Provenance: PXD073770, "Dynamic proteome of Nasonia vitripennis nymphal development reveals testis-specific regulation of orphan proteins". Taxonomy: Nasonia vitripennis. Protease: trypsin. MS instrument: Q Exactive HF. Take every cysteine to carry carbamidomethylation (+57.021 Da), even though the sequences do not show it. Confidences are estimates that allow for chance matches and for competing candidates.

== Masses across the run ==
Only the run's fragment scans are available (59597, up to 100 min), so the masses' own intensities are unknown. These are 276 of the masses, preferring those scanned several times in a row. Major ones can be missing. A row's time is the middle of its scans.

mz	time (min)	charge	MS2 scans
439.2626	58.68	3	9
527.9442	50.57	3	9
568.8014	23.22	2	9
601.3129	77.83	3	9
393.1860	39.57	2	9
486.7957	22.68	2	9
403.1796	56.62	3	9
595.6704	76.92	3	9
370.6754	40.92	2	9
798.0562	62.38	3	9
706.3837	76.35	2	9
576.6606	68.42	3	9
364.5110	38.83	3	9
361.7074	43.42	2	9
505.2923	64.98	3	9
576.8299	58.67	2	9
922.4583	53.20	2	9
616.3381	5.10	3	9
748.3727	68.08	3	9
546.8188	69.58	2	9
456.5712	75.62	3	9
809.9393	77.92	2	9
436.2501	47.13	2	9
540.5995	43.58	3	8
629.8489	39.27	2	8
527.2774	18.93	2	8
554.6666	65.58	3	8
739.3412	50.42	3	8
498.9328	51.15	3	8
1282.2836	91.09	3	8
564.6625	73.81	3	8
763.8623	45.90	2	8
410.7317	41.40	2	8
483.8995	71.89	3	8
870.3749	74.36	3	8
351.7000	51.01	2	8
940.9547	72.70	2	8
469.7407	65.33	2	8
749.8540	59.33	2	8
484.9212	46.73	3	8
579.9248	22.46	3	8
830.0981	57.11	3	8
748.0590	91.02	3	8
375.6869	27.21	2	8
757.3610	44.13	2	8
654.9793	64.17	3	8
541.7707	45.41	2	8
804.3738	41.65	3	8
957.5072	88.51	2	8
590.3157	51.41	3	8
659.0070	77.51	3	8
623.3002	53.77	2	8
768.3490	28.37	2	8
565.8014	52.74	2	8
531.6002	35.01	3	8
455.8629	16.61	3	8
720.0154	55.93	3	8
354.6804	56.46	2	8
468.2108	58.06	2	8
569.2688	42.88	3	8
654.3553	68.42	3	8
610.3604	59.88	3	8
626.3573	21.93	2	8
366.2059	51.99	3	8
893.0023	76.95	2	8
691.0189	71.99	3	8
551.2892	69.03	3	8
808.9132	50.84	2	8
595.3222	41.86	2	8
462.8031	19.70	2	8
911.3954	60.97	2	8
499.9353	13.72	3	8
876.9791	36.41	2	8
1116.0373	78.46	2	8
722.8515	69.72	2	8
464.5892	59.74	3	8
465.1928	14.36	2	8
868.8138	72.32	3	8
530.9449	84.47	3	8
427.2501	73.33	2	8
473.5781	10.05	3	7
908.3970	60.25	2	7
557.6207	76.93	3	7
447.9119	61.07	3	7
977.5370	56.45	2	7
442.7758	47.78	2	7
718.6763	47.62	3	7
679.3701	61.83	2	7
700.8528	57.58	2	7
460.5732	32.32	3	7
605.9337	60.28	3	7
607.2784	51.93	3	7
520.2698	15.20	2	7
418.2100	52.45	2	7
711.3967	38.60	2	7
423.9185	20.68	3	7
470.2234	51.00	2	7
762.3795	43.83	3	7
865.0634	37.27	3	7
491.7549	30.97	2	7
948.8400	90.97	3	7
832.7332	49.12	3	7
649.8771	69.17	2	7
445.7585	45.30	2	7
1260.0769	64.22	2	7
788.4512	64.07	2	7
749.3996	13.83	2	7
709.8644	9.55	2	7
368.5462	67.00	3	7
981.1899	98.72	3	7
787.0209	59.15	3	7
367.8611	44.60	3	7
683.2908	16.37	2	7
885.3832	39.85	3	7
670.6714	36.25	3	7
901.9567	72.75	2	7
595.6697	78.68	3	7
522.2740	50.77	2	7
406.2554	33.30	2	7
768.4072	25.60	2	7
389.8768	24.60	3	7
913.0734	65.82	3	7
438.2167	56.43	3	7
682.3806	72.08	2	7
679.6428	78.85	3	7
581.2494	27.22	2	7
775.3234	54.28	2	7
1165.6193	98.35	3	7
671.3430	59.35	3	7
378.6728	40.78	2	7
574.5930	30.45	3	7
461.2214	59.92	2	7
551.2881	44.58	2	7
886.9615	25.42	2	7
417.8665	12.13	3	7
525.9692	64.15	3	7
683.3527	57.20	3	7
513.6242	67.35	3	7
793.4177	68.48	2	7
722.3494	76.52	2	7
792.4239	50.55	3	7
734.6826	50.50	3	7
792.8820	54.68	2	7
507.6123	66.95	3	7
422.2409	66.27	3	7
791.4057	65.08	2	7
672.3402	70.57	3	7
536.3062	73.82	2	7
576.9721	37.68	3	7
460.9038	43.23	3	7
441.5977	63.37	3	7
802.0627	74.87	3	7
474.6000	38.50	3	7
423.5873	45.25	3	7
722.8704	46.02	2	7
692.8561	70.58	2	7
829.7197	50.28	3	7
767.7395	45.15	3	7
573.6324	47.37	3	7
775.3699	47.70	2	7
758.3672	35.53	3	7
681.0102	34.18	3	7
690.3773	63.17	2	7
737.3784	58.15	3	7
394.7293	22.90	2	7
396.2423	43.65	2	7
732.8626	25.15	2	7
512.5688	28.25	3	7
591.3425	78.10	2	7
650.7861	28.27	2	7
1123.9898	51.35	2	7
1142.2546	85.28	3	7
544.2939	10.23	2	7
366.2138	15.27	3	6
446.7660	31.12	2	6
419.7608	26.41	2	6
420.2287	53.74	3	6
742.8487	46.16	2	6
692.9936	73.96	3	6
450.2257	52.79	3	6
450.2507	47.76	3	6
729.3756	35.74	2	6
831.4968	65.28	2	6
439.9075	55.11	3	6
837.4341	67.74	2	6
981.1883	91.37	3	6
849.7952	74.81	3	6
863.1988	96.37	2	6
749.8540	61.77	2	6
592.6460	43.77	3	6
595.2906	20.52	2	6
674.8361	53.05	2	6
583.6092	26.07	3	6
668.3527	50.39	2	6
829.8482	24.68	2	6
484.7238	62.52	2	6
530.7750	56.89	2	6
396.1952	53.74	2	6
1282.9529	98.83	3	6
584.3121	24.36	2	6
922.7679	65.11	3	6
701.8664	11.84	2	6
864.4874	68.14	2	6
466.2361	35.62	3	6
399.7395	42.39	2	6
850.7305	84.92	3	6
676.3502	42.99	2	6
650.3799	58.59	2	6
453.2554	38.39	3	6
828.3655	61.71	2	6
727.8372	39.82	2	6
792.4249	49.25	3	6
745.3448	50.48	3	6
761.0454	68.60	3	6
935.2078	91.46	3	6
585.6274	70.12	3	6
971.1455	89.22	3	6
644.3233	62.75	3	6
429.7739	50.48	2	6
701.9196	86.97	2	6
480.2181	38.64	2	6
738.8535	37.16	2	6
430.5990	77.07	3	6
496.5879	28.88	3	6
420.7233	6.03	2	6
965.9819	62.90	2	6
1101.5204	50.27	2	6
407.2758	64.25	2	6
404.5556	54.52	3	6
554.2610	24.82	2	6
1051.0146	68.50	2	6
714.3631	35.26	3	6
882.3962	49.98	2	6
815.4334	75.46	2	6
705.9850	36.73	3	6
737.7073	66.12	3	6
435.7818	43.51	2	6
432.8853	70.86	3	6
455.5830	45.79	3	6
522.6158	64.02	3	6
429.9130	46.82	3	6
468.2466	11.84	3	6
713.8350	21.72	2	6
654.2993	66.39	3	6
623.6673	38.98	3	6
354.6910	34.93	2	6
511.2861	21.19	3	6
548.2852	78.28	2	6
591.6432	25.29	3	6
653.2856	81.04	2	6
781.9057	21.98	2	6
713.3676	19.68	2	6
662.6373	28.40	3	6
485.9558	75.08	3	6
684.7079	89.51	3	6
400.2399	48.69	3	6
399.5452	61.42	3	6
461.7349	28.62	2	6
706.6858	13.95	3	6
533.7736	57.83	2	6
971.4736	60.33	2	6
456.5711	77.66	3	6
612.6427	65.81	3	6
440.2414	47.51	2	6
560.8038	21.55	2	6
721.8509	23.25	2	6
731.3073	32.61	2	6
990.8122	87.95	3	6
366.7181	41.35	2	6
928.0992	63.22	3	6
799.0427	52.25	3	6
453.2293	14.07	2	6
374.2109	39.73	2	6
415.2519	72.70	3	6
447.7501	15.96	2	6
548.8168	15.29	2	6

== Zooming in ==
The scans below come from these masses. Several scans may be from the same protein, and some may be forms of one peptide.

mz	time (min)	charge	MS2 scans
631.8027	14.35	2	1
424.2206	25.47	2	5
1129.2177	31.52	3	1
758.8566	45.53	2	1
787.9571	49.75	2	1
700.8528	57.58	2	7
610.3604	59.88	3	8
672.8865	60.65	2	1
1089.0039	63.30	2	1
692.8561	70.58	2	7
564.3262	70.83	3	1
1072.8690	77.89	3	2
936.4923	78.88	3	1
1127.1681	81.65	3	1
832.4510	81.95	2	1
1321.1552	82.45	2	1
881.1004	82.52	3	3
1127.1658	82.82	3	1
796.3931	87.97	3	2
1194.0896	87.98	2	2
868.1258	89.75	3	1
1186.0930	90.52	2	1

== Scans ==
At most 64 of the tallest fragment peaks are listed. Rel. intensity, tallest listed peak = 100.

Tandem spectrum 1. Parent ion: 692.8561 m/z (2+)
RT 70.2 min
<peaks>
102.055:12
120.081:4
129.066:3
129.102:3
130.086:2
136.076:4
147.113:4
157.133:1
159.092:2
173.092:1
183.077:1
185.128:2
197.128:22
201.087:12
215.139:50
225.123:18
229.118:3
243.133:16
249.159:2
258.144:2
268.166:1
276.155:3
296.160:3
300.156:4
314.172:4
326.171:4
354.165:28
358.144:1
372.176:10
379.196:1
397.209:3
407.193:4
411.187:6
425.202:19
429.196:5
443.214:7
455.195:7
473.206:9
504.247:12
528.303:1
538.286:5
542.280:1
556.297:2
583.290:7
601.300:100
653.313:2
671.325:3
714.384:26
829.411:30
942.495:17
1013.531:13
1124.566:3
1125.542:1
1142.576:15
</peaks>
Assignment: EIEALDLPPMEK
P(correct): 99%
Could also be: n/a
Peak annotations:
ion	m/z
y1 +K	147.113
y2 +E	276.155
y3 +M	407.193
y4 +P	504.247
y5 +P	601.300
y6 +L	714.384
y7 +D	829.411
y8 +L	942.495
y9 +A	1013.531
y10 +E	1142.576
b2 +EI	243.133
b3 +E	372.176
b4 +A	443.214
b5 +L	556.297
b6 +D	671.325
y1-H2O	129.102
y1-NH3	130.086
y2-H2O	258.144
y5-H2O	583.290
y10-H2O	1124.566
y10-NH3	1125.542
b2-H2O	225.123
b3-H2O	354.165
b4-H2O	425.202
b5-H2O	538.286
b6-H2O	653.313
a1	102.055
a2	215.139
a5	528.303
int(AL-CO)	157.133
int(EA-CO)	173.092
int(EA-H2O)	183.077
int(AL)	185.128
int(EA)	201.087
int(LD)	229.118
int(IEA-H2O)	296.160
int(ALD)	300.156
int(IEA)	314.172
int(DLP)	326.171
int(PME)	358.144
int(EALD)	429.196
int(PPME)	455.195

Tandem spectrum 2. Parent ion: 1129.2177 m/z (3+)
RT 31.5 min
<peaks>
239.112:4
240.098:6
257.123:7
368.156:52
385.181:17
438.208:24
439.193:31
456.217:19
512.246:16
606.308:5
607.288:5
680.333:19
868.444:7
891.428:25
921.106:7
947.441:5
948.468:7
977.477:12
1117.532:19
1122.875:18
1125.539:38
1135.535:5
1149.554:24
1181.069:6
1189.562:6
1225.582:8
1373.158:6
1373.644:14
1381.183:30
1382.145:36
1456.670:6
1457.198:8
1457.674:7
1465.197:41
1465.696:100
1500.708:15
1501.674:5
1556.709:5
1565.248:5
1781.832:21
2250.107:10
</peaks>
Assignment: QQQAPAPSQAQPATAQPAQQSANHSNAATELSR selected as M+1
P(correct): 90%
Could also be: n/a
Peak annotations:
ion	m/z
y9	948.468
y17	1781.832
y17(2+)	891.428
y22	2250.107
y22(2+)	1125.539
y23(2+) +Q	1189.562
y27(2+)	1381.183
y29(2+) +PA	1465.197
y30(2+) +A	1500.708
b2 +QQ	257.123
b3 +Q	385.181
b4 +A	456.217
b11	1135.535
y23-NH3(2+)	1181.069
y29-NH3(2+)	1456.670
b2-H2O	239.112
b2-NH3	240.098
b3-NH3	368.156
b4-H2O	438.208
b4-NH3	439.193
b6-H2O	606.308
b6-NH3	607.288
b11-H2O	1117.532
b28-NH3(2+)	1382.145
p-H2O(3+)	1122.875
int(PSQAQ)	512.246
y29(2+) 13C	1465.696

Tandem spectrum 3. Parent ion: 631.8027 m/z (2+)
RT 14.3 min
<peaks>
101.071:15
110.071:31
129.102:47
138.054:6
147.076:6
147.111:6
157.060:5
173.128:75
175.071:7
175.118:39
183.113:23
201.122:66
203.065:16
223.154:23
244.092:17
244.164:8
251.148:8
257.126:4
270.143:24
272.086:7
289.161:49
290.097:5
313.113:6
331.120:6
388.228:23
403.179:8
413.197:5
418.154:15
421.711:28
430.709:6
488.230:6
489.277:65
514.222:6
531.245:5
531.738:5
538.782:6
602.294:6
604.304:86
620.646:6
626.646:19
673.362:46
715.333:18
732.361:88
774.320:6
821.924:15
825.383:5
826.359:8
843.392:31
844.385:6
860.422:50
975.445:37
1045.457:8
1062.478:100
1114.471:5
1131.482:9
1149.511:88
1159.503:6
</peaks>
Assignment: ISSDQQDTVNR
P(correct): 99%
Could also be: n/a
Peak annotations:
ion	m/z
y1 +R	175.118
y2 +N	289.161
y3 +V	388.228
y4 +T	489.277
y5 +D	604.304
y6 +Q	732.361
y7 +Q	860.422
y7(2+)	430.709
y8 +D	975.445
y8(2+)	488.230
y9 +S	1062.478
y9(2+)	531.738
y10 +S	1149.511
b2 +IS	201.122
b4 +SD	403.179
b5 +Q	531.245
b7 +QD	774.320
y6-NH3	715.333
y7-NH3	843.392
y7-H2O(2+)	421.711
y9-NH3	1045.457
b2-H2O	183.113
b3-H2O	270.143
a2	173.128
int(SS-CO)	147.076
int(SS-H2O)	157.060
int(SS)	175.071
int(SD)	203.065
int(DQ)	244.092
int(SSD-H2O)	272.086
int(SSD)	290.097
int(SSDQ)	418.154
imm. Q	101.071

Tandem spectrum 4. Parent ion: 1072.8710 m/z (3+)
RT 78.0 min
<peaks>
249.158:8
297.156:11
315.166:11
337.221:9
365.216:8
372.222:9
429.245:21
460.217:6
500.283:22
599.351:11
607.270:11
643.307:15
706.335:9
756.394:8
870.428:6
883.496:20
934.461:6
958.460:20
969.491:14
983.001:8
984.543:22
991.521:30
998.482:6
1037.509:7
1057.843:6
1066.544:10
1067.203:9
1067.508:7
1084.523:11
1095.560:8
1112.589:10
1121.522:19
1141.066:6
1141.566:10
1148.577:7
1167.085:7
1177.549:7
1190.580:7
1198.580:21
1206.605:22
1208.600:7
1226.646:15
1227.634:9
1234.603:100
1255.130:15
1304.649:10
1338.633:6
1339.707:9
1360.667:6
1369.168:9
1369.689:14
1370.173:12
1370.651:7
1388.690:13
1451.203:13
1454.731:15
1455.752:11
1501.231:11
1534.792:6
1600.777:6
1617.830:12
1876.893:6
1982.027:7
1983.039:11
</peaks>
Assignment: IRSEGNVSDYLPGPIYDLNQTGQVVAGPGAK selected as M+1
P(correct): 85%
Could also be: n/a
Peak annotations:
ion	m/z
y4	372.222
y5 +G	429.245
y6 +A	500.283
y7 +V	599.351
y10 +GQV	883.496
y11 +T	984.543
y12 +Q	1112.589
y13 +N	1226.646
y14 +L	1339.707
y15 +D	1454.731
y16 +Y	1617.830
y20	1982.027
y20(2+)	991.521
b7	756.394
b9 +SD	958.460
b10 +Y	1121.522
b11 +L	1234.603
b13 +PG	1388.690
b17	1876.893
b21(2+)	1167.085
y12-NH3	1095.560
y16-NH3	1600.777
y20-NH3(2+)	983.001
b13-H2O	1370.651
a11	1206.605
p-H2O(3+)	1066.544
int(LPGP)	365.216
int(PGPIYD)	643.307
y20 13C	1983.039

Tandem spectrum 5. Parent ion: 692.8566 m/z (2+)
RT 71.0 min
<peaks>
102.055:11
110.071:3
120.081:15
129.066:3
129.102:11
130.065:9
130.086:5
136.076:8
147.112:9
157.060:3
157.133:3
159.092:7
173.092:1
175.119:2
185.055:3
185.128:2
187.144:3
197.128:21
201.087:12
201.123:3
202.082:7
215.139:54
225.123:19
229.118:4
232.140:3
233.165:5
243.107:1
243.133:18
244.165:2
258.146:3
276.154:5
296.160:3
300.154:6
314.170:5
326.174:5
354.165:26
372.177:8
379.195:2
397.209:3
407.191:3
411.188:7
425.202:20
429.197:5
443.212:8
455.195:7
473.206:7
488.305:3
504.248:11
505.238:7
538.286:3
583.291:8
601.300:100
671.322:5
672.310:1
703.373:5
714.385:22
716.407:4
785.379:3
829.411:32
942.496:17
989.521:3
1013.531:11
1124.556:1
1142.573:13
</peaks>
The same precursor as scan 1. Shared peaks include scan 1's y3, y4, y5, y6, y7, y8, y9 and y10.
Assignment: EIEALDLPPMEK
P(correct): 99%
Could also be: n/a
Peak annotations:
ion	m/z
y1 +K	147.112
y2 +E	276.154
y3 +M	407.191
y4 +P	504.248
y5 +P	601.300
y6 +L	714.385
y7 +D	829.411
y8 +L	942.496
y9 +A	1013.531
y10 +E	1142.573
b2 +EI	243.133
b3 +E	372.177
b4 +A	443.212
b6 +LD	671.322
y1-H2O	129.102
y1-NH3	130.086
y2-H2O	258.146
y5-H2O	583.291
y10-H2O	1124.556
b2-H2O	225.123
b3-H2O	354.165
b4-H2O	425.202
b5-H2O	538.286
a1	102.055
a2	215.139
int(AL-CO)	157.133
int(EA-CO)	173.092
int(AL)	185.128
int(EA)	201.087
int(LD-CO)	201.123
int(LD)	229.118
int(IEA-H2O)	296.160
int(ALD)	300.154
int(IEA)	314.170
int(EALD)	429.197
int(PPME)	455.195

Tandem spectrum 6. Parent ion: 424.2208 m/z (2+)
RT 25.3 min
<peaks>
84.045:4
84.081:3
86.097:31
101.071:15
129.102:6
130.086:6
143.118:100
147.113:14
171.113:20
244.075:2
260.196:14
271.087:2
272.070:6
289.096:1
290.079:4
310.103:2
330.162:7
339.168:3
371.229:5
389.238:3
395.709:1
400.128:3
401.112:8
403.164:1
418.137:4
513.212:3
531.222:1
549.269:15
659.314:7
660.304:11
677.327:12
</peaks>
Assignment: GLQCELK
P(correct): 99%
Could also be: n/a
Peak annotations:
ion	m/z
y1 +K	147.113
y2 +L	260.196
y3 +E	389.238
y4 +C	549.269
y5 +Q	677.327
y5(2+)	339.168
y6(2+) +L	395.709
b2 +GL	171.113
y1-H2O	129.102
y1-NH3	130.086
y3-H2O	371.229
y5-H2O	659.314
y5-NH3	660.304
y5-H2O(2+)	330.162
a2	143.118
int(CE-H2O)	272.070
int(QC)	289.096
int(CE)	290.079
int(QCE-H2O)	400.128
int(CEL)	403.164
int(QCE)	418.137
int(LQCE)	531.222
imm. E-H2O	84.045
imm. K-NH3	84.081
imm. L/I	86.097
imm. Q	101.071

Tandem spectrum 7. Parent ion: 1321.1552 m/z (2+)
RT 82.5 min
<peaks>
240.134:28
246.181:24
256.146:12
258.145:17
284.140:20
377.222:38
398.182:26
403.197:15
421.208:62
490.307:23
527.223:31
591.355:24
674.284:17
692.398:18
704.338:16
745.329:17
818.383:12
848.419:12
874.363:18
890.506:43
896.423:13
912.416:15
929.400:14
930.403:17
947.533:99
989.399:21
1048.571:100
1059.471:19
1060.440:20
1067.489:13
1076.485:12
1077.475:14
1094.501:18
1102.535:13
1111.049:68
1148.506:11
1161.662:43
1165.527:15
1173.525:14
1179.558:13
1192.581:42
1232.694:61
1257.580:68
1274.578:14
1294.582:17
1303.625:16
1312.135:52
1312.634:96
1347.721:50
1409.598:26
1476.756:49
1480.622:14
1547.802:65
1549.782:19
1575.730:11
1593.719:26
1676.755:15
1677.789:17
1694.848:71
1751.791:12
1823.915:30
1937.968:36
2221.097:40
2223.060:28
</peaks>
Assignment: EKYPWNEFAEDALTGPTTTLMVK
P(correct): 90%
Could also be: n/a
Peak annotations:
ion	m/z
y2 +VK	246.181
y3 +M	377.222
y4 +L	490.307
y5 +T	591.355
y6 +T	692.398
y8 +PT	890.506
y9 +G	947.533
y10 +T	1048.571
y11 +L	1161.662
y12 +A	1232.694
y13 +D	1347.721
y14 +E	1476.756
y15 +A	1547.802
y16 +F	1694.848
y17 +E	1823.915
y18 +N	1937.968
y20 +PW	2221.097
y20(2+)	1111.049
y21(2+) +Y	1192.581
b2 +EK	258.145
b3 +Y	421.208
b5 +PW	704.338
b6 +N	818.383
b8 +EF	1094.501
b9 +A	1165.527
b10 +E	1294.582
b11 +D	1409.598
b12 +A	1480.622
b13 +L	1593.719
b15 +TG	1751.791
b19(2+)	1076.485
y20-NH3(2+)	1102.535
b2-H2O	240.134
b3-H2O	403.197
b7-NH3	930.403
b8-NH3	1077.475
b9-NH3	1148.506
b13-H2O	1575.730
b14-H2O	1676.755
b19-H2O(2+)	1067.489
p-H2O(2+)	1312.135
p-NH3(2+)	1312.634
int(PW-CO)	256.146
int(PW)	284.140
int(PWN)	398.182
int(PWNE)	527.223
int(PWNEFA)	745.329

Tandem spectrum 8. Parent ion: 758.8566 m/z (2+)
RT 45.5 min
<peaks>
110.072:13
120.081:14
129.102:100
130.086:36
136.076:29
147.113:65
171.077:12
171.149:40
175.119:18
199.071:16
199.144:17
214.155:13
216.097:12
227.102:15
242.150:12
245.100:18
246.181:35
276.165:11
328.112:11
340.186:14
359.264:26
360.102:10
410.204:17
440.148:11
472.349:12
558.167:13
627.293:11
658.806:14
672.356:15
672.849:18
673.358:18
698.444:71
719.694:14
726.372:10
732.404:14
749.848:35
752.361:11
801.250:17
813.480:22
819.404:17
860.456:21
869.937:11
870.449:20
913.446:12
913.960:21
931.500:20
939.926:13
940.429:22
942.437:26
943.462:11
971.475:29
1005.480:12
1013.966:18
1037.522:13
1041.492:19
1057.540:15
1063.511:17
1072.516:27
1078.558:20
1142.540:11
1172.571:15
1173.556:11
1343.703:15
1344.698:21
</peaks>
Assignment: QSEDDEDPEIIVK
P(correct): 99%
Could also be: n/a
Peak annotations:
ion	m/z
y1 +K	147.113
y2 +V	246.181
y3 +I	359.264
y4 +I	472.349
y6 +PE	698.444
y9 +DED	1057.540
y10 +D	1172.571
b2 +QS	216.097
y1-H2O	129.102
y1-NH3	130.086
b2-NH3	199.071
b3-NH3	328.112
b5-NH3	558.167
b7-H2O	801.250
p-H2O(2+)	749.848
int(PEI)	340.186
int(EDD)	360.102

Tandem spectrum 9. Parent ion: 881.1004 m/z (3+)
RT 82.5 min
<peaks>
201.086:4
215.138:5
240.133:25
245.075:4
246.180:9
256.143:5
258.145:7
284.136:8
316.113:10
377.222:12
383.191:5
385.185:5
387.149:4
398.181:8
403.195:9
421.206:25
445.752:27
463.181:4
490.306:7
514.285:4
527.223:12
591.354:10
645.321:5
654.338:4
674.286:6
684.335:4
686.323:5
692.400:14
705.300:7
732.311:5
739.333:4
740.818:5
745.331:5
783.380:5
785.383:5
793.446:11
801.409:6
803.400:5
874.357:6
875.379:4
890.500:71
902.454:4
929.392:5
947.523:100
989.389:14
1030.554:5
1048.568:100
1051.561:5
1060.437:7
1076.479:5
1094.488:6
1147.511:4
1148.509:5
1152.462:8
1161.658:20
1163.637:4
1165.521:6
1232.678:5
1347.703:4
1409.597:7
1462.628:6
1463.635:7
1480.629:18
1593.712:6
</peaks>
The same neutral mass as scan 7, in a different charge state and at about the same time. The peaks in common include that scan's y5, y6, y8, y9, y10, y11, y12 and y13.
Assignment: EKYPWNEFAEDALTGPTTTLMVK
P(correct): 99%
Could also be: n/a
Peak annotations:
ion	m/z
y2 +VK	246.180
y3 +M	377.222
y4 +L	490.306
y5 +T	591.354
y6 +T	692.400
y7 +T	793.446
y8 +P	890.500
y8(2+)	445.752
y9 +G	947.523
y10 +T	1048.568
y11 +L	1161.658
y12 +A	1232.678
y13 +D	1347.703
b2 +EK	258.145
b3 +Y	421.206
b8	1094.488
b9 +A	1165.521
b11 +ED	1409.597
b11(2+)	705.300
b12 +A	1480.629
b12(2+)	740.818
b13 +L	1593.712
b19(2+)	1076.479
y10-H2O	1030.554
b2-H2O	240.133
b3-H2O	403.195
b5-H2O	686.323
b9-H2O	1147.511
b9-NH3	1148.509
b12-H2O	1462.628
b12-NH3(2+)	732.311
int(AE)	201.086
int(LT)	215.138
int(ED)	245.075
int(PW-CO)	256.143
int(PW)	284.136
int(AED)	316.113
int(AEDA)	387.149
int(PWN)	398.181
int(FAED)	463.181
int(PTTTL)	514.285
int(PWNE)	527.223
int(PTTTLM)	645.321
int(PWNEF)	674.286
int(PWNEFA)	745.331
b12-H2O 13C	1463.635

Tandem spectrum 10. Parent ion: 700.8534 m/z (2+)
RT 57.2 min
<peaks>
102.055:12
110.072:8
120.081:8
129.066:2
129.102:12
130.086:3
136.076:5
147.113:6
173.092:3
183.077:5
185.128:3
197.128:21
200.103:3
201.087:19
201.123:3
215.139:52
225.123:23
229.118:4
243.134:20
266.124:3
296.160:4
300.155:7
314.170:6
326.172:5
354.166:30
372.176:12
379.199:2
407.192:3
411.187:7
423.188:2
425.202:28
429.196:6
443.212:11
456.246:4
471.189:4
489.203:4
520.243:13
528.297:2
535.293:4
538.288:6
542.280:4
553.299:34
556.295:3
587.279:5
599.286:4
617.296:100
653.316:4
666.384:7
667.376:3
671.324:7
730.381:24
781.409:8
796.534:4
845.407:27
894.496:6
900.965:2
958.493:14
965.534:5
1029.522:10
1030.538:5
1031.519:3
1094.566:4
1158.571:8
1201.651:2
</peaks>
Against scan 5, the neutral mass is about 15.99 Da heavier. Recurring here: scan 5's b2, b3, b4, b6 and y1. Moved by the same mass: scan 5's y3 to 423.188, y4 to 520.243, y5 to 617.296, y6 to 730.381, y7 to 845.407.
Assignment: EIEALDLPPM[+15.9949]EK
P(correct): 99%
Could also be: n/a
Peak annotations:
ion	m/z
y1 +K	147.113
y3 +M[+15.9949]E	423.188
y4 +P	520.243
y5 +P	617.296
y6 +L	730.381
y7 +D	845.407
y8 +L	958.493
y9 +A	1029.522
y10 +E	1158.571
b2 +EI	243.134
b3 +E	372.176
b4 +A	443.212
b5 +L	556.295
b6 +D	671.324
y1-H2O	129.102
y1-NH3	130.086
y4-CH4SO	456.246
y5-CH4SO	553.299
y5-H2O	599.286
y6-CH4SO	666.384
y7-CH4SO	781.409
y8-CH4SO	894.496
y9-CH4SO	965.534
y10-CH4SO	1094.566
b2-H2O	225.123
b3-H2O	354.166
b4-H2O	425.202
b5-H2O	538.288
b6-H2O	653.316
a1	102.055
a2	215.139
int(EA-CO)	173.092
int(EA-H2O)	183.077
int(AL)	185.128
int(EA)	201.087
int(LD-CO)	201.123
int(LD)	229.118
int(IEA-H2O)	296.160
int(ALD)	300.155
int(IEA)	314.170
int(DLP)	326.172
int(EALD)	429.196
int(PPM[+15.9949]E)	471.189

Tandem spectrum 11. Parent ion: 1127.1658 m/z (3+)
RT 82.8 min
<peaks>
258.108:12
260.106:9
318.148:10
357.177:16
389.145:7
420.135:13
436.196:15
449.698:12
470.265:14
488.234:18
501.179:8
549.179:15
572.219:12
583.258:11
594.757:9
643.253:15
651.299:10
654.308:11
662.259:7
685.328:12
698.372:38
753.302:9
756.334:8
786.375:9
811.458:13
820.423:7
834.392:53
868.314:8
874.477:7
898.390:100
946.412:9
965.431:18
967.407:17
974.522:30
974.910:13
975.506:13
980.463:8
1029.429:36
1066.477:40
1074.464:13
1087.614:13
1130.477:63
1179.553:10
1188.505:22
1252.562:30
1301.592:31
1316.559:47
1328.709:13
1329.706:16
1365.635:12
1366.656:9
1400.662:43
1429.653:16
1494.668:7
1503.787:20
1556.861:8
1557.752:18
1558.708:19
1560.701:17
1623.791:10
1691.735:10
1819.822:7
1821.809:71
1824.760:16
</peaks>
Assignment: YIEHAATCGANIVCMQELWTMPM[+15.9949]AFCTR selected as M+2
P(correct): 98%
Could also be: n/a
Peak annotations:
ion	m/z
y3 +CTR	436.196
y4 +F	583.258
y5 +A	654.308
y7 +PM[+15.9949]	898.390
y7(2+)	449.698
y8 +M	1029.429
y9 +T	1130.477
y10 +W	1316.559
y11 +L	1429.653
b6	685.328
b7 +T	786.375
b8 +C	946.412
b10 +GA	1074.464
b11 +N	1188.505
b11(2+)	594.757
b12 +I	1301.592
b12(2+)	651.299
b13 +V	1400.662
b14 +C	1560.701
b15 +M	1691.735
b17(2+) +QE	974.910
y7-CH4SO	834.392
y8-CH4SO	965.431
y9-CH4SO	1066.477
y10-CH4SO	1252.562
y11-CH4SO	1365.635
int(QE)	258.108
int(VC)	260.106
int(CMQ)	420.135
int(CMQE)	549.179

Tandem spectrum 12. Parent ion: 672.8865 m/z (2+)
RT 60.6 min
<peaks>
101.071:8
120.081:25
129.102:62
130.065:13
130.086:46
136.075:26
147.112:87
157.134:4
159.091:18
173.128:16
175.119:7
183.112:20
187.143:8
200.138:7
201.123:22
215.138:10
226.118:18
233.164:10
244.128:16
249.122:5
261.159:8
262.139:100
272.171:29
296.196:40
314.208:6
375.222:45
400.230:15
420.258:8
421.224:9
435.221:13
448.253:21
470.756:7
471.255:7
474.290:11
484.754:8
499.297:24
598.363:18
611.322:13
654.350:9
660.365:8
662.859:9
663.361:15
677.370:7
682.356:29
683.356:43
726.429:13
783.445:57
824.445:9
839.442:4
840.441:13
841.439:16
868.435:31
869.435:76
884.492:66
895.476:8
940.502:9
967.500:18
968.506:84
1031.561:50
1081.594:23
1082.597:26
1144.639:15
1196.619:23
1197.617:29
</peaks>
Assignment: VTLFTGQVVQPR
P(correct): 99%
Could also be: n/a
Peak annotations:
ion	m/z
y1 +R	175.119
y2 +P	272.171
y3 +Q	400.230
y4 +V	499.297
y5 +V	598.363
y6 +Q	726.429
y7 +G	783.445
y8 +T	884.492
y9 +F	1031.561
y10 +L	1144.639
b2 +VT	201.123
b3 +L	314.208
b2-H2O	183.112
b3-H2O	296.196
a2	173.128
imm. Q	101.071
imm. F	120.081

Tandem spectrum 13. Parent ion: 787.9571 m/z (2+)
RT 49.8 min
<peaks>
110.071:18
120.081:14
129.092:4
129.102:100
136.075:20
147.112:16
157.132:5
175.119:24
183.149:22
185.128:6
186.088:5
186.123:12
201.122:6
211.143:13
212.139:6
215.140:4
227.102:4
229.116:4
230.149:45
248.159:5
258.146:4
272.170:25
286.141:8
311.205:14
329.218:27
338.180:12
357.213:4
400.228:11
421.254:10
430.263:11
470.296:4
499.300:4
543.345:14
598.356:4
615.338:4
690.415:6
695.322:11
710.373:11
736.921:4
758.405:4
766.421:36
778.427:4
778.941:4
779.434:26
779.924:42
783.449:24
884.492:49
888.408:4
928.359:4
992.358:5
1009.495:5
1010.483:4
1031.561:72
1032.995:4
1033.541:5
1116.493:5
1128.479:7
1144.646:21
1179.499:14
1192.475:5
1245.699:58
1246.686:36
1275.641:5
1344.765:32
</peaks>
Assignment: TKVTLFTGQVVQPR selected as M+1
P(correct): 99%
Could also be: n/a
Peak annotations:
ion	m/z
y1 +R	175.119
y2 +P	272.170
y3 +Q	400.228
y4 +V	499.300
y5 +V	598.356
y7 +GQ	783.449
y8 +T	884.492
y9 +F	1031.561
y10 +L	1144.646
y11 +T	1245.699
y12 +V	1344.765
y13(2+) +K	736.921
b2 +TK	230.149
b3 +V	329.218
b4 +T	430.263
b5 +L	543.345
b6 +F	690.415
y7-NH3	766.421
b2-H2O	212.139
b3-H2O	311.205
p-NH3(2+)	778.941
int(GQ)	186.088
int(VT)	201.122
int(TL)	215.140
imm. F	120.081

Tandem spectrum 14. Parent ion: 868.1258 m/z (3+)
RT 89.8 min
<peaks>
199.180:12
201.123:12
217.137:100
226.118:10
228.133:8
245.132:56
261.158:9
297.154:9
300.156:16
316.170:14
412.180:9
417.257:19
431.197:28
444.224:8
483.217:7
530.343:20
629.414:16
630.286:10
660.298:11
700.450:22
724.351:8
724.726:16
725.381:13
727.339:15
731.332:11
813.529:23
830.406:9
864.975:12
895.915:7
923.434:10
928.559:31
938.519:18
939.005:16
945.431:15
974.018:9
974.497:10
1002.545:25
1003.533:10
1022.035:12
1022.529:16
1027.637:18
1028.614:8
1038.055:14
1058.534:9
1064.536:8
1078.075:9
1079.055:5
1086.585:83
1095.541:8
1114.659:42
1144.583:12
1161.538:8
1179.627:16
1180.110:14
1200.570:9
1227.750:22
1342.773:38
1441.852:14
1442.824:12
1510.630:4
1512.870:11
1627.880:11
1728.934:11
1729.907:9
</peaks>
Assignment: MLADPAGAFTDAVDLSVDLAVLGGKR
P(correct): 99%
Could also be: n/a
Peak annotations:
ion	m/z
y4	417.257
y5 +L	530.343
y6 +V	629.414
y7 +A	700.450
y8 +L	813.529
y9 +D	928.559
y10 +V	1027.637
y11 +S	1114.659
y12 +L	1227.750
y13 +D	1342.773
y14 +V	1441.852
y15 +A	1512.870
y16 +D	1627.880
y17 +T	1728.934
y17(2+)	864.975
y18(2+) +F	938.519
y19(2+) +A	974.018
y20(2+) +G	1002.545
y21(2+) +A	1038.055
y22(2+) +P	1086.585
y24(2+) +AD	1179.627
b2 +ML	245.132
b3 +A	316.170
b4 +D	431.197
b8	727.339
b12	1161.538
y22-NH3(2+)	1078.075
a2	217.137
int(LS)	201.123
int(PAG)	226.118
int(LGG)	228.133
int(PAGA)	297.154
int(LAD)	300.156
int(PAGAF)	444.224

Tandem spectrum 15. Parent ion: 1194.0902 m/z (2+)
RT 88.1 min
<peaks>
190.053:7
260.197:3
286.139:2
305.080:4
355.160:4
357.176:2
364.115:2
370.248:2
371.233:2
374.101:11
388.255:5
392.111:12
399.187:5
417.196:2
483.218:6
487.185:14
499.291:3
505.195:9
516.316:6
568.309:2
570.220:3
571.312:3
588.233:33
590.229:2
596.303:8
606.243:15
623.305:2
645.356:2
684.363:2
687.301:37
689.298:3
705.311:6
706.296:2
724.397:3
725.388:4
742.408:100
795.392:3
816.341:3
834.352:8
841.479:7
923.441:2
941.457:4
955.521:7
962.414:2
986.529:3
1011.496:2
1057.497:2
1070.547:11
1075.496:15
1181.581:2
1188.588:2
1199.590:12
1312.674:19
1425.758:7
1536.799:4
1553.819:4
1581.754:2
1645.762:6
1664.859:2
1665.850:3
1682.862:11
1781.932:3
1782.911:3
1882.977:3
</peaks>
Assignment: [+42.0106]-M[+15.9949]DSLTVEQILEDNVPEQQLK
P(correct): 99%
Could also be: n/a
Peak annotations:
ion	m/z
y2 +LK	260.197
y3 +Q	388.255
y4 +Q	516.316
y5 +E	645.356
y6 +P	742.408
y7 +V	841.479
y8 +N	955.521
y9 +D	1070.547
y10 +E	1199.590
y11 +L	1312.674
y12 +I	1425.758
y13 +Q	1553.819
y14 +E	1682.862
y15 +V	1781.932
y16 +T	1882.977
b1 +[+42.0106]-M[+15.9949]	190.053
b2 +D	305.080
b3 +S	392.111
b4 +L	505.195
b5 +T	606.243
b6 +V	705.311
b7 +E	834.352
b8 +Q	962.414
b9 +I	1075.496
b10 +L	1188.588
b14	1645.762
y3-H2O	370.248
y4-NH3	499.291
y6-H2O	724.397
y6-NH3	725.388
y10-H2O	1181.581
y13-NH3	1536.799
y14-H2O	1664.859
b3-H2O	374.101
b4-H2O	487.185
b5-H2O	588.233
b6-H2O	687.301
b7-H2O	816.341
b9-CH4SO	1011.496
b9-H2O	1057.497
b14-CH4SO	1581.754
a3	364.115
int(PEQ)	355.160
int(VEQ)	357.176
int(DSLT)	417.196
int(PEQQ)	483.218
int(PEQQL)	596.303
y14-H2O 13C	1665.850

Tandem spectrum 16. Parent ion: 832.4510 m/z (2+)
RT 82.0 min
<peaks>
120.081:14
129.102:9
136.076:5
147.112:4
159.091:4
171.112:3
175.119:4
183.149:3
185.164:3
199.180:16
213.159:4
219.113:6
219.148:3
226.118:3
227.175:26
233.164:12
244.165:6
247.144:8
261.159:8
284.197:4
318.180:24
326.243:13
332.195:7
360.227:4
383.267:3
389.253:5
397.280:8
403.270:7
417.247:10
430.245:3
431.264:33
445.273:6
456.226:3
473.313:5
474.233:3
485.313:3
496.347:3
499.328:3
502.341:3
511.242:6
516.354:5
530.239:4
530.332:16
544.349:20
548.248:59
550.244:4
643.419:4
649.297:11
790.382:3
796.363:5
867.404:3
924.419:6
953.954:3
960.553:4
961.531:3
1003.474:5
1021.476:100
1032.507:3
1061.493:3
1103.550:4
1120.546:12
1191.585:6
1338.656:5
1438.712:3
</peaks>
Assignment: IIVFAVPGAFTPGCSK
P(correct): 99%
Could also be: n/a
Peak annotations:
ion	m/z
y1 +K	147.112
y5	548.248
y6 +T	649.297
y7 +F	796.363
y8 +A	867.404
y9 +G	924.419
y10 +P	1021.476
y10(2+)	511.242
y11 +V	1120.546
y12 +A	1191.585
y13 +F	1338.656
b2 +II	227.175
b3 +V	326.243
b4 +F	473.313
b5 +A	544.349
b6 +V	643.419
y1-H2O	129.102
y5-H2O	530.239
y10-H2O	1003.474
a2	199.180
a5	516.354
int(AV)	171.112
int(IV-CO)	185.164
int(IV)	213.159
int(FA)	219.113
int(VF-CO)	219.148
int(PGA)	226.118
int(VF)	247.144
int(VFA)	318.180
int(IVF)	360.227
int(VFAV)	417.247
int(IVFA)	431.264
int(PGAFT)	474.233
imm. F	120.081

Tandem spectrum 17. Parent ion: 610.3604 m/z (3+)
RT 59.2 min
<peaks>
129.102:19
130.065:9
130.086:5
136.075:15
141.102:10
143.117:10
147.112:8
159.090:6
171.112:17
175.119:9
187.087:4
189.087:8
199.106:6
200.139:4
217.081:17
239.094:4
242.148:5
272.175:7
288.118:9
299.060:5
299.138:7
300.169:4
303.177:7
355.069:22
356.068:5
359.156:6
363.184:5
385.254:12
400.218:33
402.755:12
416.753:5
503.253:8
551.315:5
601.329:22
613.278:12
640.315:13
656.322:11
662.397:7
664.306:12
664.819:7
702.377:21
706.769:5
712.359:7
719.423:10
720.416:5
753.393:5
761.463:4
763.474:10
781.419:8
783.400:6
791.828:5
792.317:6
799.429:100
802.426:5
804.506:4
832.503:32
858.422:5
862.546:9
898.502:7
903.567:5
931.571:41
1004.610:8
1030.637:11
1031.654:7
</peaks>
Assignment: VAIIQHGLVVPTSEPIR
P(correct): 99%
Could also be: n/a
Peak annotations:
ion	m/z
y1 +R	175.119
y3 +PI	385.254
y5 +SE	601.329
y6 +T	702.377
y7 +P	799.429
y7(2+)	400.218
y8 +V	898.502
b2 +VA	171.112
b6	662.397
b7 +G	719.423
b8 +L	832.503
b8(2+)	416.753
b9 +V	931.571
b10 +V	1030.637
y7-H2O	781.419
a2	143.117
a8	804.506
int(TS)	189.087
int(PT)	199.106
int(IQ)	242.148
Apparently also in the isolation window: SEAAVVIYLQK (2+, m/z 610.85): y1 147.112, b2 217.081, b3 288.118, b4 359.156, y4 551.315, y6 763.474, y9 1004.610

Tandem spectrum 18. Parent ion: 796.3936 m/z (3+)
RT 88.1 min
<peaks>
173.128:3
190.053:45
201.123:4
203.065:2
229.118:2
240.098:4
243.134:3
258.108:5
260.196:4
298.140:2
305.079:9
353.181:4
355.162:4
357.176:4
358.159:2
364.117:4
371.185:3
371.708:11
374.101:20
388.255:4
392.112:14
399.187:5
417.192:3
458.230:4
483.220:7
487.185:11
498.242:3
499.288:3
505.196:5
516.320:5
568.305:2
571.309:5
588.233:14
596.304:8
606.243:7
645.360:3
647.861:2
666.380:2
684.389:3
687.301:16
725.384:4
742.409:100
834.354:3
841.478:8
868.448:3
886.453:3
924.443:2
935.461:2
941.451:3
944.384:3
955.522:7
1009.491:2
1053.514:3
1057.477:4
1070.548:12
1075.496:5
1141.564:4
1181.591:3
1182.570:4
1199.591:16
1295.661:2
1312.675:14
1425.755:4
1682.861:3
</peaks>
The same neutral mass as scan 15, at another charge and at about the same time. The peaks in common include scan 15's y6, y7, y8, y9, y10, y11, y12 and y14.
Assignment: [+42.0106]-M[+15.9949]DSLTVEQILEDNVPEQQLK
P(correct): 99%
Could also be: n/a
Peak annotations:
ion	m/z
y2 +LK	260.196
y3 +Q	388.255
y5 +EQ	645.360
y6 +P	742.409
y6(2+)	371.708
y7 +V	841.478
y8 +N	955.522
y9 +D	1070.548
y10 +E	1199.591
y11 +L	1312.675
y12 +I	1425.755
y14 +EQ	1682.861
b1 +[+42.0106]-M[+15.9949]	190.053
b2 +D	305.079
b3 +S	392.112
b4 +L	505.196
b5 +T	606.243
b7 +VE	834.354
b9 +QI	1075.496
y4-NH3	499.288
y6-NH3	725.384
y9-NH3	1053.514
y10-NH3	1182.570
b3-H2O	374.101
b4-H2O	487.185
b5-H2O	588.233
b6-H2O	687.301
b9-H2O	1057.477
a3	364.117
int(SL-CO)	173.128
int(SL)	201.123
int(DS)	203.065
int(VE)	229.118
int(EQ-H2O)	240.098
int(LE)	243.134
int(EQ)	258.108
int(PEQ)	355.162
int(VEQ)	357.176
int(LED)	358.159
int(PEQQ)	483.220
int(PEQQL)	596.304

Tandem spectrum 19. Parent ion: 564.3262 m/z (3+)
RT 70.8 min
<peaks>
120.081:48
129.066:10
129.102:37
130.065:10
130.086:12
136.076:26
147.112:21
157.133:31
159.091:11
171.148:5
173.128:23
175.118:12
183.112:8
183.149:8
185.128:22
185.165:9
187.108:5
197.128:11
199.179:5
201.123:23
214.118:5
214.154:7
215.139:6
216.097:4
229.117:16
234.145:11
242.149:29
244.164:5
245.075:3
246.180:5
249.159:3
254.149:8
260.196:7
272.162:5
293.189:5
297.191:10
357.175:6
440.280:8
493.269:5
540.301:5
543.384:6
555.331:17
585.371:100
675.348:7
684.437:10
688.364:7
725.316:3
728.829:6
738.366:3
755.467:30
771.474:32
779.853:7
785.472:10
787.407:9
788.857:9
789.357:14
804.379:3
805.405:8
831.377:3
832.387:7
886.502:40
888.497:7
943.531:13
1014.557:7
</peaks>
Assignment: no peptide assigned
Several fragments fit a peptide of similar m/z: GALDSVPSILR (2+, m/z 564.32): b2 129.066, y1 175.118, b3 242.149, b4 357.175, y5 585.371, y6 684.437, y7 771.474, y8 886.502

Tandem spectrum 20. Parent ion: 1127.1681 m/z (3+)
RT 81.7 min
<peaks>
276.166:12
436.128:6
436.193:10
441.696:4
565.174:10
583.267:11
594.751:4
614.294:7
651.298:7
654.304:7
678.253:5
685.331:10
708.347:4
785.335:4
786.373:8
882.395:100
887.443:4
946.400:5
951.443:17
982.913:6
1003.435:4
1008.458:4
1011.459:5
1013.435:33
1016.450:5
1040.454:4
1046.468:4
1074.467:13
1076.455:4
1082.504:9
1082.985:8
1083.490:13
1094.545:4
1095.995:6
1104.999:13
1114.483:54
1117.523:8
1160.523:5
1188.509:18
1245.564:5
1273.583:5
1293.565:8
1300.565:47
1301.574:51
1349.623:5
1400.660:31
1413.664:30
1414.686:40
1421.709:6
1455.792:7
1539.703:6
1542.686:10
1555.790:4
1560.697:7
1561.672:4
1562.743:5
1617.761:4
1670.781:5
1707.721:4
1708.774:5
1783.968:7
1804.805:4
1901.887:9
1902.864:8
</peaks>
Assignment: YIEHAATCGANIVCM[+15.9949]QELWTMPMAFCTR selected as M+2
P(correct): 99%
Could also be: n/a
Peak annotations:
ion	m/z
y2 +TR	276.166
y3 +C	436.193
y4 +F	583.267
y5 +A	654.304
y6 +M	785.335
y7 +P	882.395
y7(2+)	441.696
y8 +M	1013.435
y9 +T	1114.483
y10 +W	1300.565
y11 +L	1413.664
y12 +E	1542.686
b5	614.294
b6 +A	685.331
b7 +T	786.373
b8 +C	946.400
b9 +G	1003.435
b10 +A	1074.467
b11 +N	1188.509
b11(2+)	594.751
b12 +I	1301.574
b12(2+)	651.298
b13 +V	1400.660
b14 +C	1560.697
b15 +M[+15.9949]	1707.721
b17(2+) +QE	982.913
a10	1046.468
int(CM[+15.9949]Q)	436.128
int(CM[+15.9949]QE)	565.174

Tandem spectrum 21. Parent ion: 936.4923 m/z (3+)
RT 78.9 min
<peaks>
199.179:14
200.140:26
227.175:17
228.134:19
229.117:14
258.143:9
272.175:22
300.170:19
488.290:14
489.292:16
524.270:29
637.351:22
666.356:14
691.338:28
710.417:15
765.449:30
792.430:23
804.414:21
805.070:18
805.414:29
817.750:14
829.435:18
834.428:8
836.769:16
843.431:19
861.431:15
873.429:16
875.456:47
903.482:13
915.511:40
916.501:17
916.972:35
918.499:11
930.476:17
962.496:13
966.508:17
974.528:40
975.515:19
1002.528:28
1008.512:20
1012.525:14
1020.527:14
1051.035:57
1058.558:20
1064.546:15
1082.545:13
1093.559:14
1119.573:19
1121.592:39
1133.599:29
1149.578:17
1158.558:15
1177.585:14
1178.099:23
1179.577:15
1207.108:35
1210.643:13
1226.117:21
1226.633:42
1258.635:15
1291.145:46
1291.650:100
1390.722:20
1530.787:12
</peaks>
Assignment: no peptide assigned

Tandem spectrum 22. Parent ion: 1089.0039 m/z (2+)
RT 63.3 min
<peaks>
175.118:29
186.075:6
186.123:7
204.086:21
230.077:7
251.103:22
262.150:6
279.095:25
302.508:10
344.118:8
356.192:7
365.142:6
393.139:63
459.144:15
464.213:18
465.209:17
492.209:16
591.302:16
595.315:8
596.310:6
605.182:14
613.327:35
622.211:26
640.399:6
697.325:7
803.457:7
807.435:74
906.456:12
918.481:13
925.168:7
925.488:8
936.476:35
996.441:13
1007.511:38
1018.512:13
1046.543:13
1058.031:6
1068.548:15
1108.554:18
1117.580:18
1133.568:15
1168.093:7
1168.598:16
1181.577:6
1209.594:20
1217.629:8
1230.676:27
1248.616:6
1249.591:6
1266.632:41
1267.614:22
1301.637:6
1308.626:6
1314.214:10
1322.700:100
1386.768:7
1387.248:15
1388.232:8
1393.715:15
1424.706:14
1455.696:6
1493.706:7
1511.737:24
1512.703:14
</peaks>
Assignment: LVKGELYDQALYDNNDYSG
P(correct): 90%
Could also be: n/a
Peak annotations:
ion	m/z
b6	640.399
b7 +Y	803.457
b8 +D	918.481
b9 +Q	1046.543
b10 +A	1117.580
b11 +L	1230.676
b12 +Y	1393.715

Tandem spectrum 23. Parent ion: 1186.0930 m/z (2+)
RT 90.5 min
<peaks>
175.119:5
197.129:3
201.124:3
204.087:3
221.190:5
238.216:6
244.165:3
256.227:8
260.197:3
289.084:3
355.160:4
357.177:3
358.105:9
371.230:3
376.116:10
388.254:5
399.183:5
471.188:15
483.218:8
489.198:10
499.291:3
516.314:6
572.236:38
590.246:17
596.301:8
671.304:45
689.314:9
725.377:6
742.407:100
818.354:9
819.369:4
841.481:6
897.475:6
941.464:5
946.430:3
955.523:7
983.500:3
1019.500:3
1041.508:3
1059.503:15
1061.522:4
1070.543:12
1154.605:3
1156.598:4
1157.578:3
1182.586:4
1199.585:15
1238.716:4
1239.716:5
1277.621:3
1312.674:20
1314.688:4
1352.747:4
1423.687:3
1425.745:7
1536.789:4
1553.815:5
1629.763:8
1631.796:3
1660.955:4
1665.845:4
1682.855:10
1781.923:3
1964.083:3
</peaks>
Against scan 18, the neutral mass is about 15.99 Da lighter. Recurring here: scan 18's y6, y7, y8, y9, y10, y11, y12 and y14. Moved by the same mass: that scan's b2 to 289.084, b3 to 376.116, b4 to 489.198, b5 to 590.246, b7 to 818.354.
Assignment: [+42.0106]-MDSLTVEQILEDNVPEQQLK
P(correct): 99%
Could also be: n/a
Peak annotations:
ion	m/z
y2 +LK	260.197
y3 +Q	388.254
y4 +Q	516.314
y6 +PE	742.407
y7 +V	841.481
y8 +N	955.523
y9 +D	1070.543
y10 +E	1199.585
y11 +L	1312.674
y12 +I	1425.745
y13 +Q	1553.815
y14 +E	1682.855
y15 +V	1781.923
b2 +[+42.0106]-MD	289.084
b3 +S	376.116
b4 +L	489.198
b5 +T	590.246
b6 +V	689.314
b7 +E	818.354
b8 +Q	946.430
b9 +I	1059.503
b14	1629.763
y3-NH3	371.230
y4-NH3	499.291
y6-NH3	725.377
y13-NH3	1536.789
y14-NH3	1665.845
b3-H2O	358.105
b4-H2O	471.188
b5-H2O	572.236
b6-H2O	671.304
int(VP)	197.129
int(SL)	201.124
int(PEQ)	355.160
int(VEQ)	357.177
int(PEQQ)	483.218
int(PEQQL)	596.301

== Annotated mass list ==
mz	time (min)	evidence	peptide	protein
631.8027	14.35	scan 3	ISSDQQDTVNR	RRM domain-containing protein (A0A7M7M249)
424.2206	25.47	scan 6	GLQCELK	Beta-ureidopropionase (A0A7M7G525)
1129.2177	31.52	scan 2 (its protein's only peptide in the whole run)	QQQAPAPSQAQPATAQPAQQSANHSNAATELSR selected as M+1	Protein neuralized (A0A7M7Q0T5) (rests on one peptide)
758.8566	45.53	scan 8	QSEDDEDPEIIVK	RRM domain-containing protein (A0A7M7M249)
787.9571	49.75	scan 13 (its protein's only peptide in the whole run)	TKVTLFTGQVVQPR selected as M+1	Serpin domain-containing protein (A0A7M7H1A2) (rests on one peptide)
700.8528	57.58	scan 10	EIEALDLPPM[+15.9949]EK	Beta-ureidopropionase (A0A7M7G525)
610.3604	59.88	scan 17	VAIIQHGLVVPTSEPIR	Beta-ureidopropionase (A0A7M7G525)
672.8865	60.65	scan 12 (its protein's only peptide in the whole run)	VTLFTGQVVQPR	Serpin domain-containing protein (A0A7M7H1A2) (rests on one peptide)
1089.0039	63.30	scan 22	LVKGELYDQALYDNNDYSG	RRM domain-containing protein (A0A7M7M249)
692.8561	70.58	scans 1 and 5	EIEALDLPPMEK	Beta-ureidopropionase (A0A7M7G525)
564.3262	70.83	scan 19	unassigned	-
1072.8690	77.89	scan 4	IRSEGNVSDYLPGPIYDLNQTGQVVAGPGAK selected as M+1	RRM domain-containing protein (A0A7M7M249)
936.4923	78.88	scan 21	unassigned	-
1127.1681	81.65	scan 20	YIEHAATCGANIVCM[+15.9949]QELWTMPMAFCTR selected as M+2	Beta-ureidopropionase (A0A7M7G525)
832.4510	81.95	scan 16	IIVFAVPGAFTPGCSK	Peroxiredoxin-5 (A0A7M7H9Y3)
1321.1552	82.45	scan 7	EKYPWNEFAEDALTGPTTTLMVK	Beta-ureidopropionase (A0A7M7G525)
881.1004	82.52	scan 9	EKYPWNEFAEDALTGPTTTLMVK	Beta-ureidopropionase (A0A7M7G525)
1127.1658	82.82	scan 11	YIEHAATCGANIVCMQELWTMPM[+15.9949]AFCTR selected as M+2	Beta-ureidopropionase (A0A7M7G525)
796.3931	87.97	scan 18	[+42.0106]-M[+15.9949]DSLTVEQILEDNVPEQQLK	Beta-ureidopropionase (A0A7M7G525)
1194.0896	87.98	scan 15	[+42.0106]-M[+15.9949]DSLTVEQILEDNVPEQQLK	Beta-ureidopropionase (A0A7M7G525)
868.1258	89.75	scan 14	MLADPAGAFTDAVDLSVDLAVLGGKR	Peroxiredoxin-5 (A0A7M7H9Y3)
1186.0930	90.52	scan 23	[+42.0106]-MDSLTVEQILEDNVPEQQLK	Beta-ureidopropionase (A0A7M7G525)

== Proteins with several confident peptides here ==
- Scans 1, 5, 6, 7, 9, 10, 11, 15, 17, 18, 20 and 23: 6 peptides of Beta-ureidopropionase (100113520, A0A7M7G525). These scans cover residues 1-20, 30-48, 68-84 and 97-147 of its 378 residues.
- Scans 3, 4, 8 and 22: 4 peptides of RRM domain-containing protein (A0A7M7M249). These scans cover residues 24-54, 69-79, 548-560 and 587-605 of its 605 residues.
- Scans 12 and 13: 2 peptides of Serpin domain-containing protein (A0A7M7H1A2). These scans cover residues 384-397 of its 398 residues.
- Scans 14 and 16: 2 peptides of Peroxiredoxin-5 (100115662, A0A7M7H9Y3). These scans cover residues 121-136 and 183-208 of its 242 residues.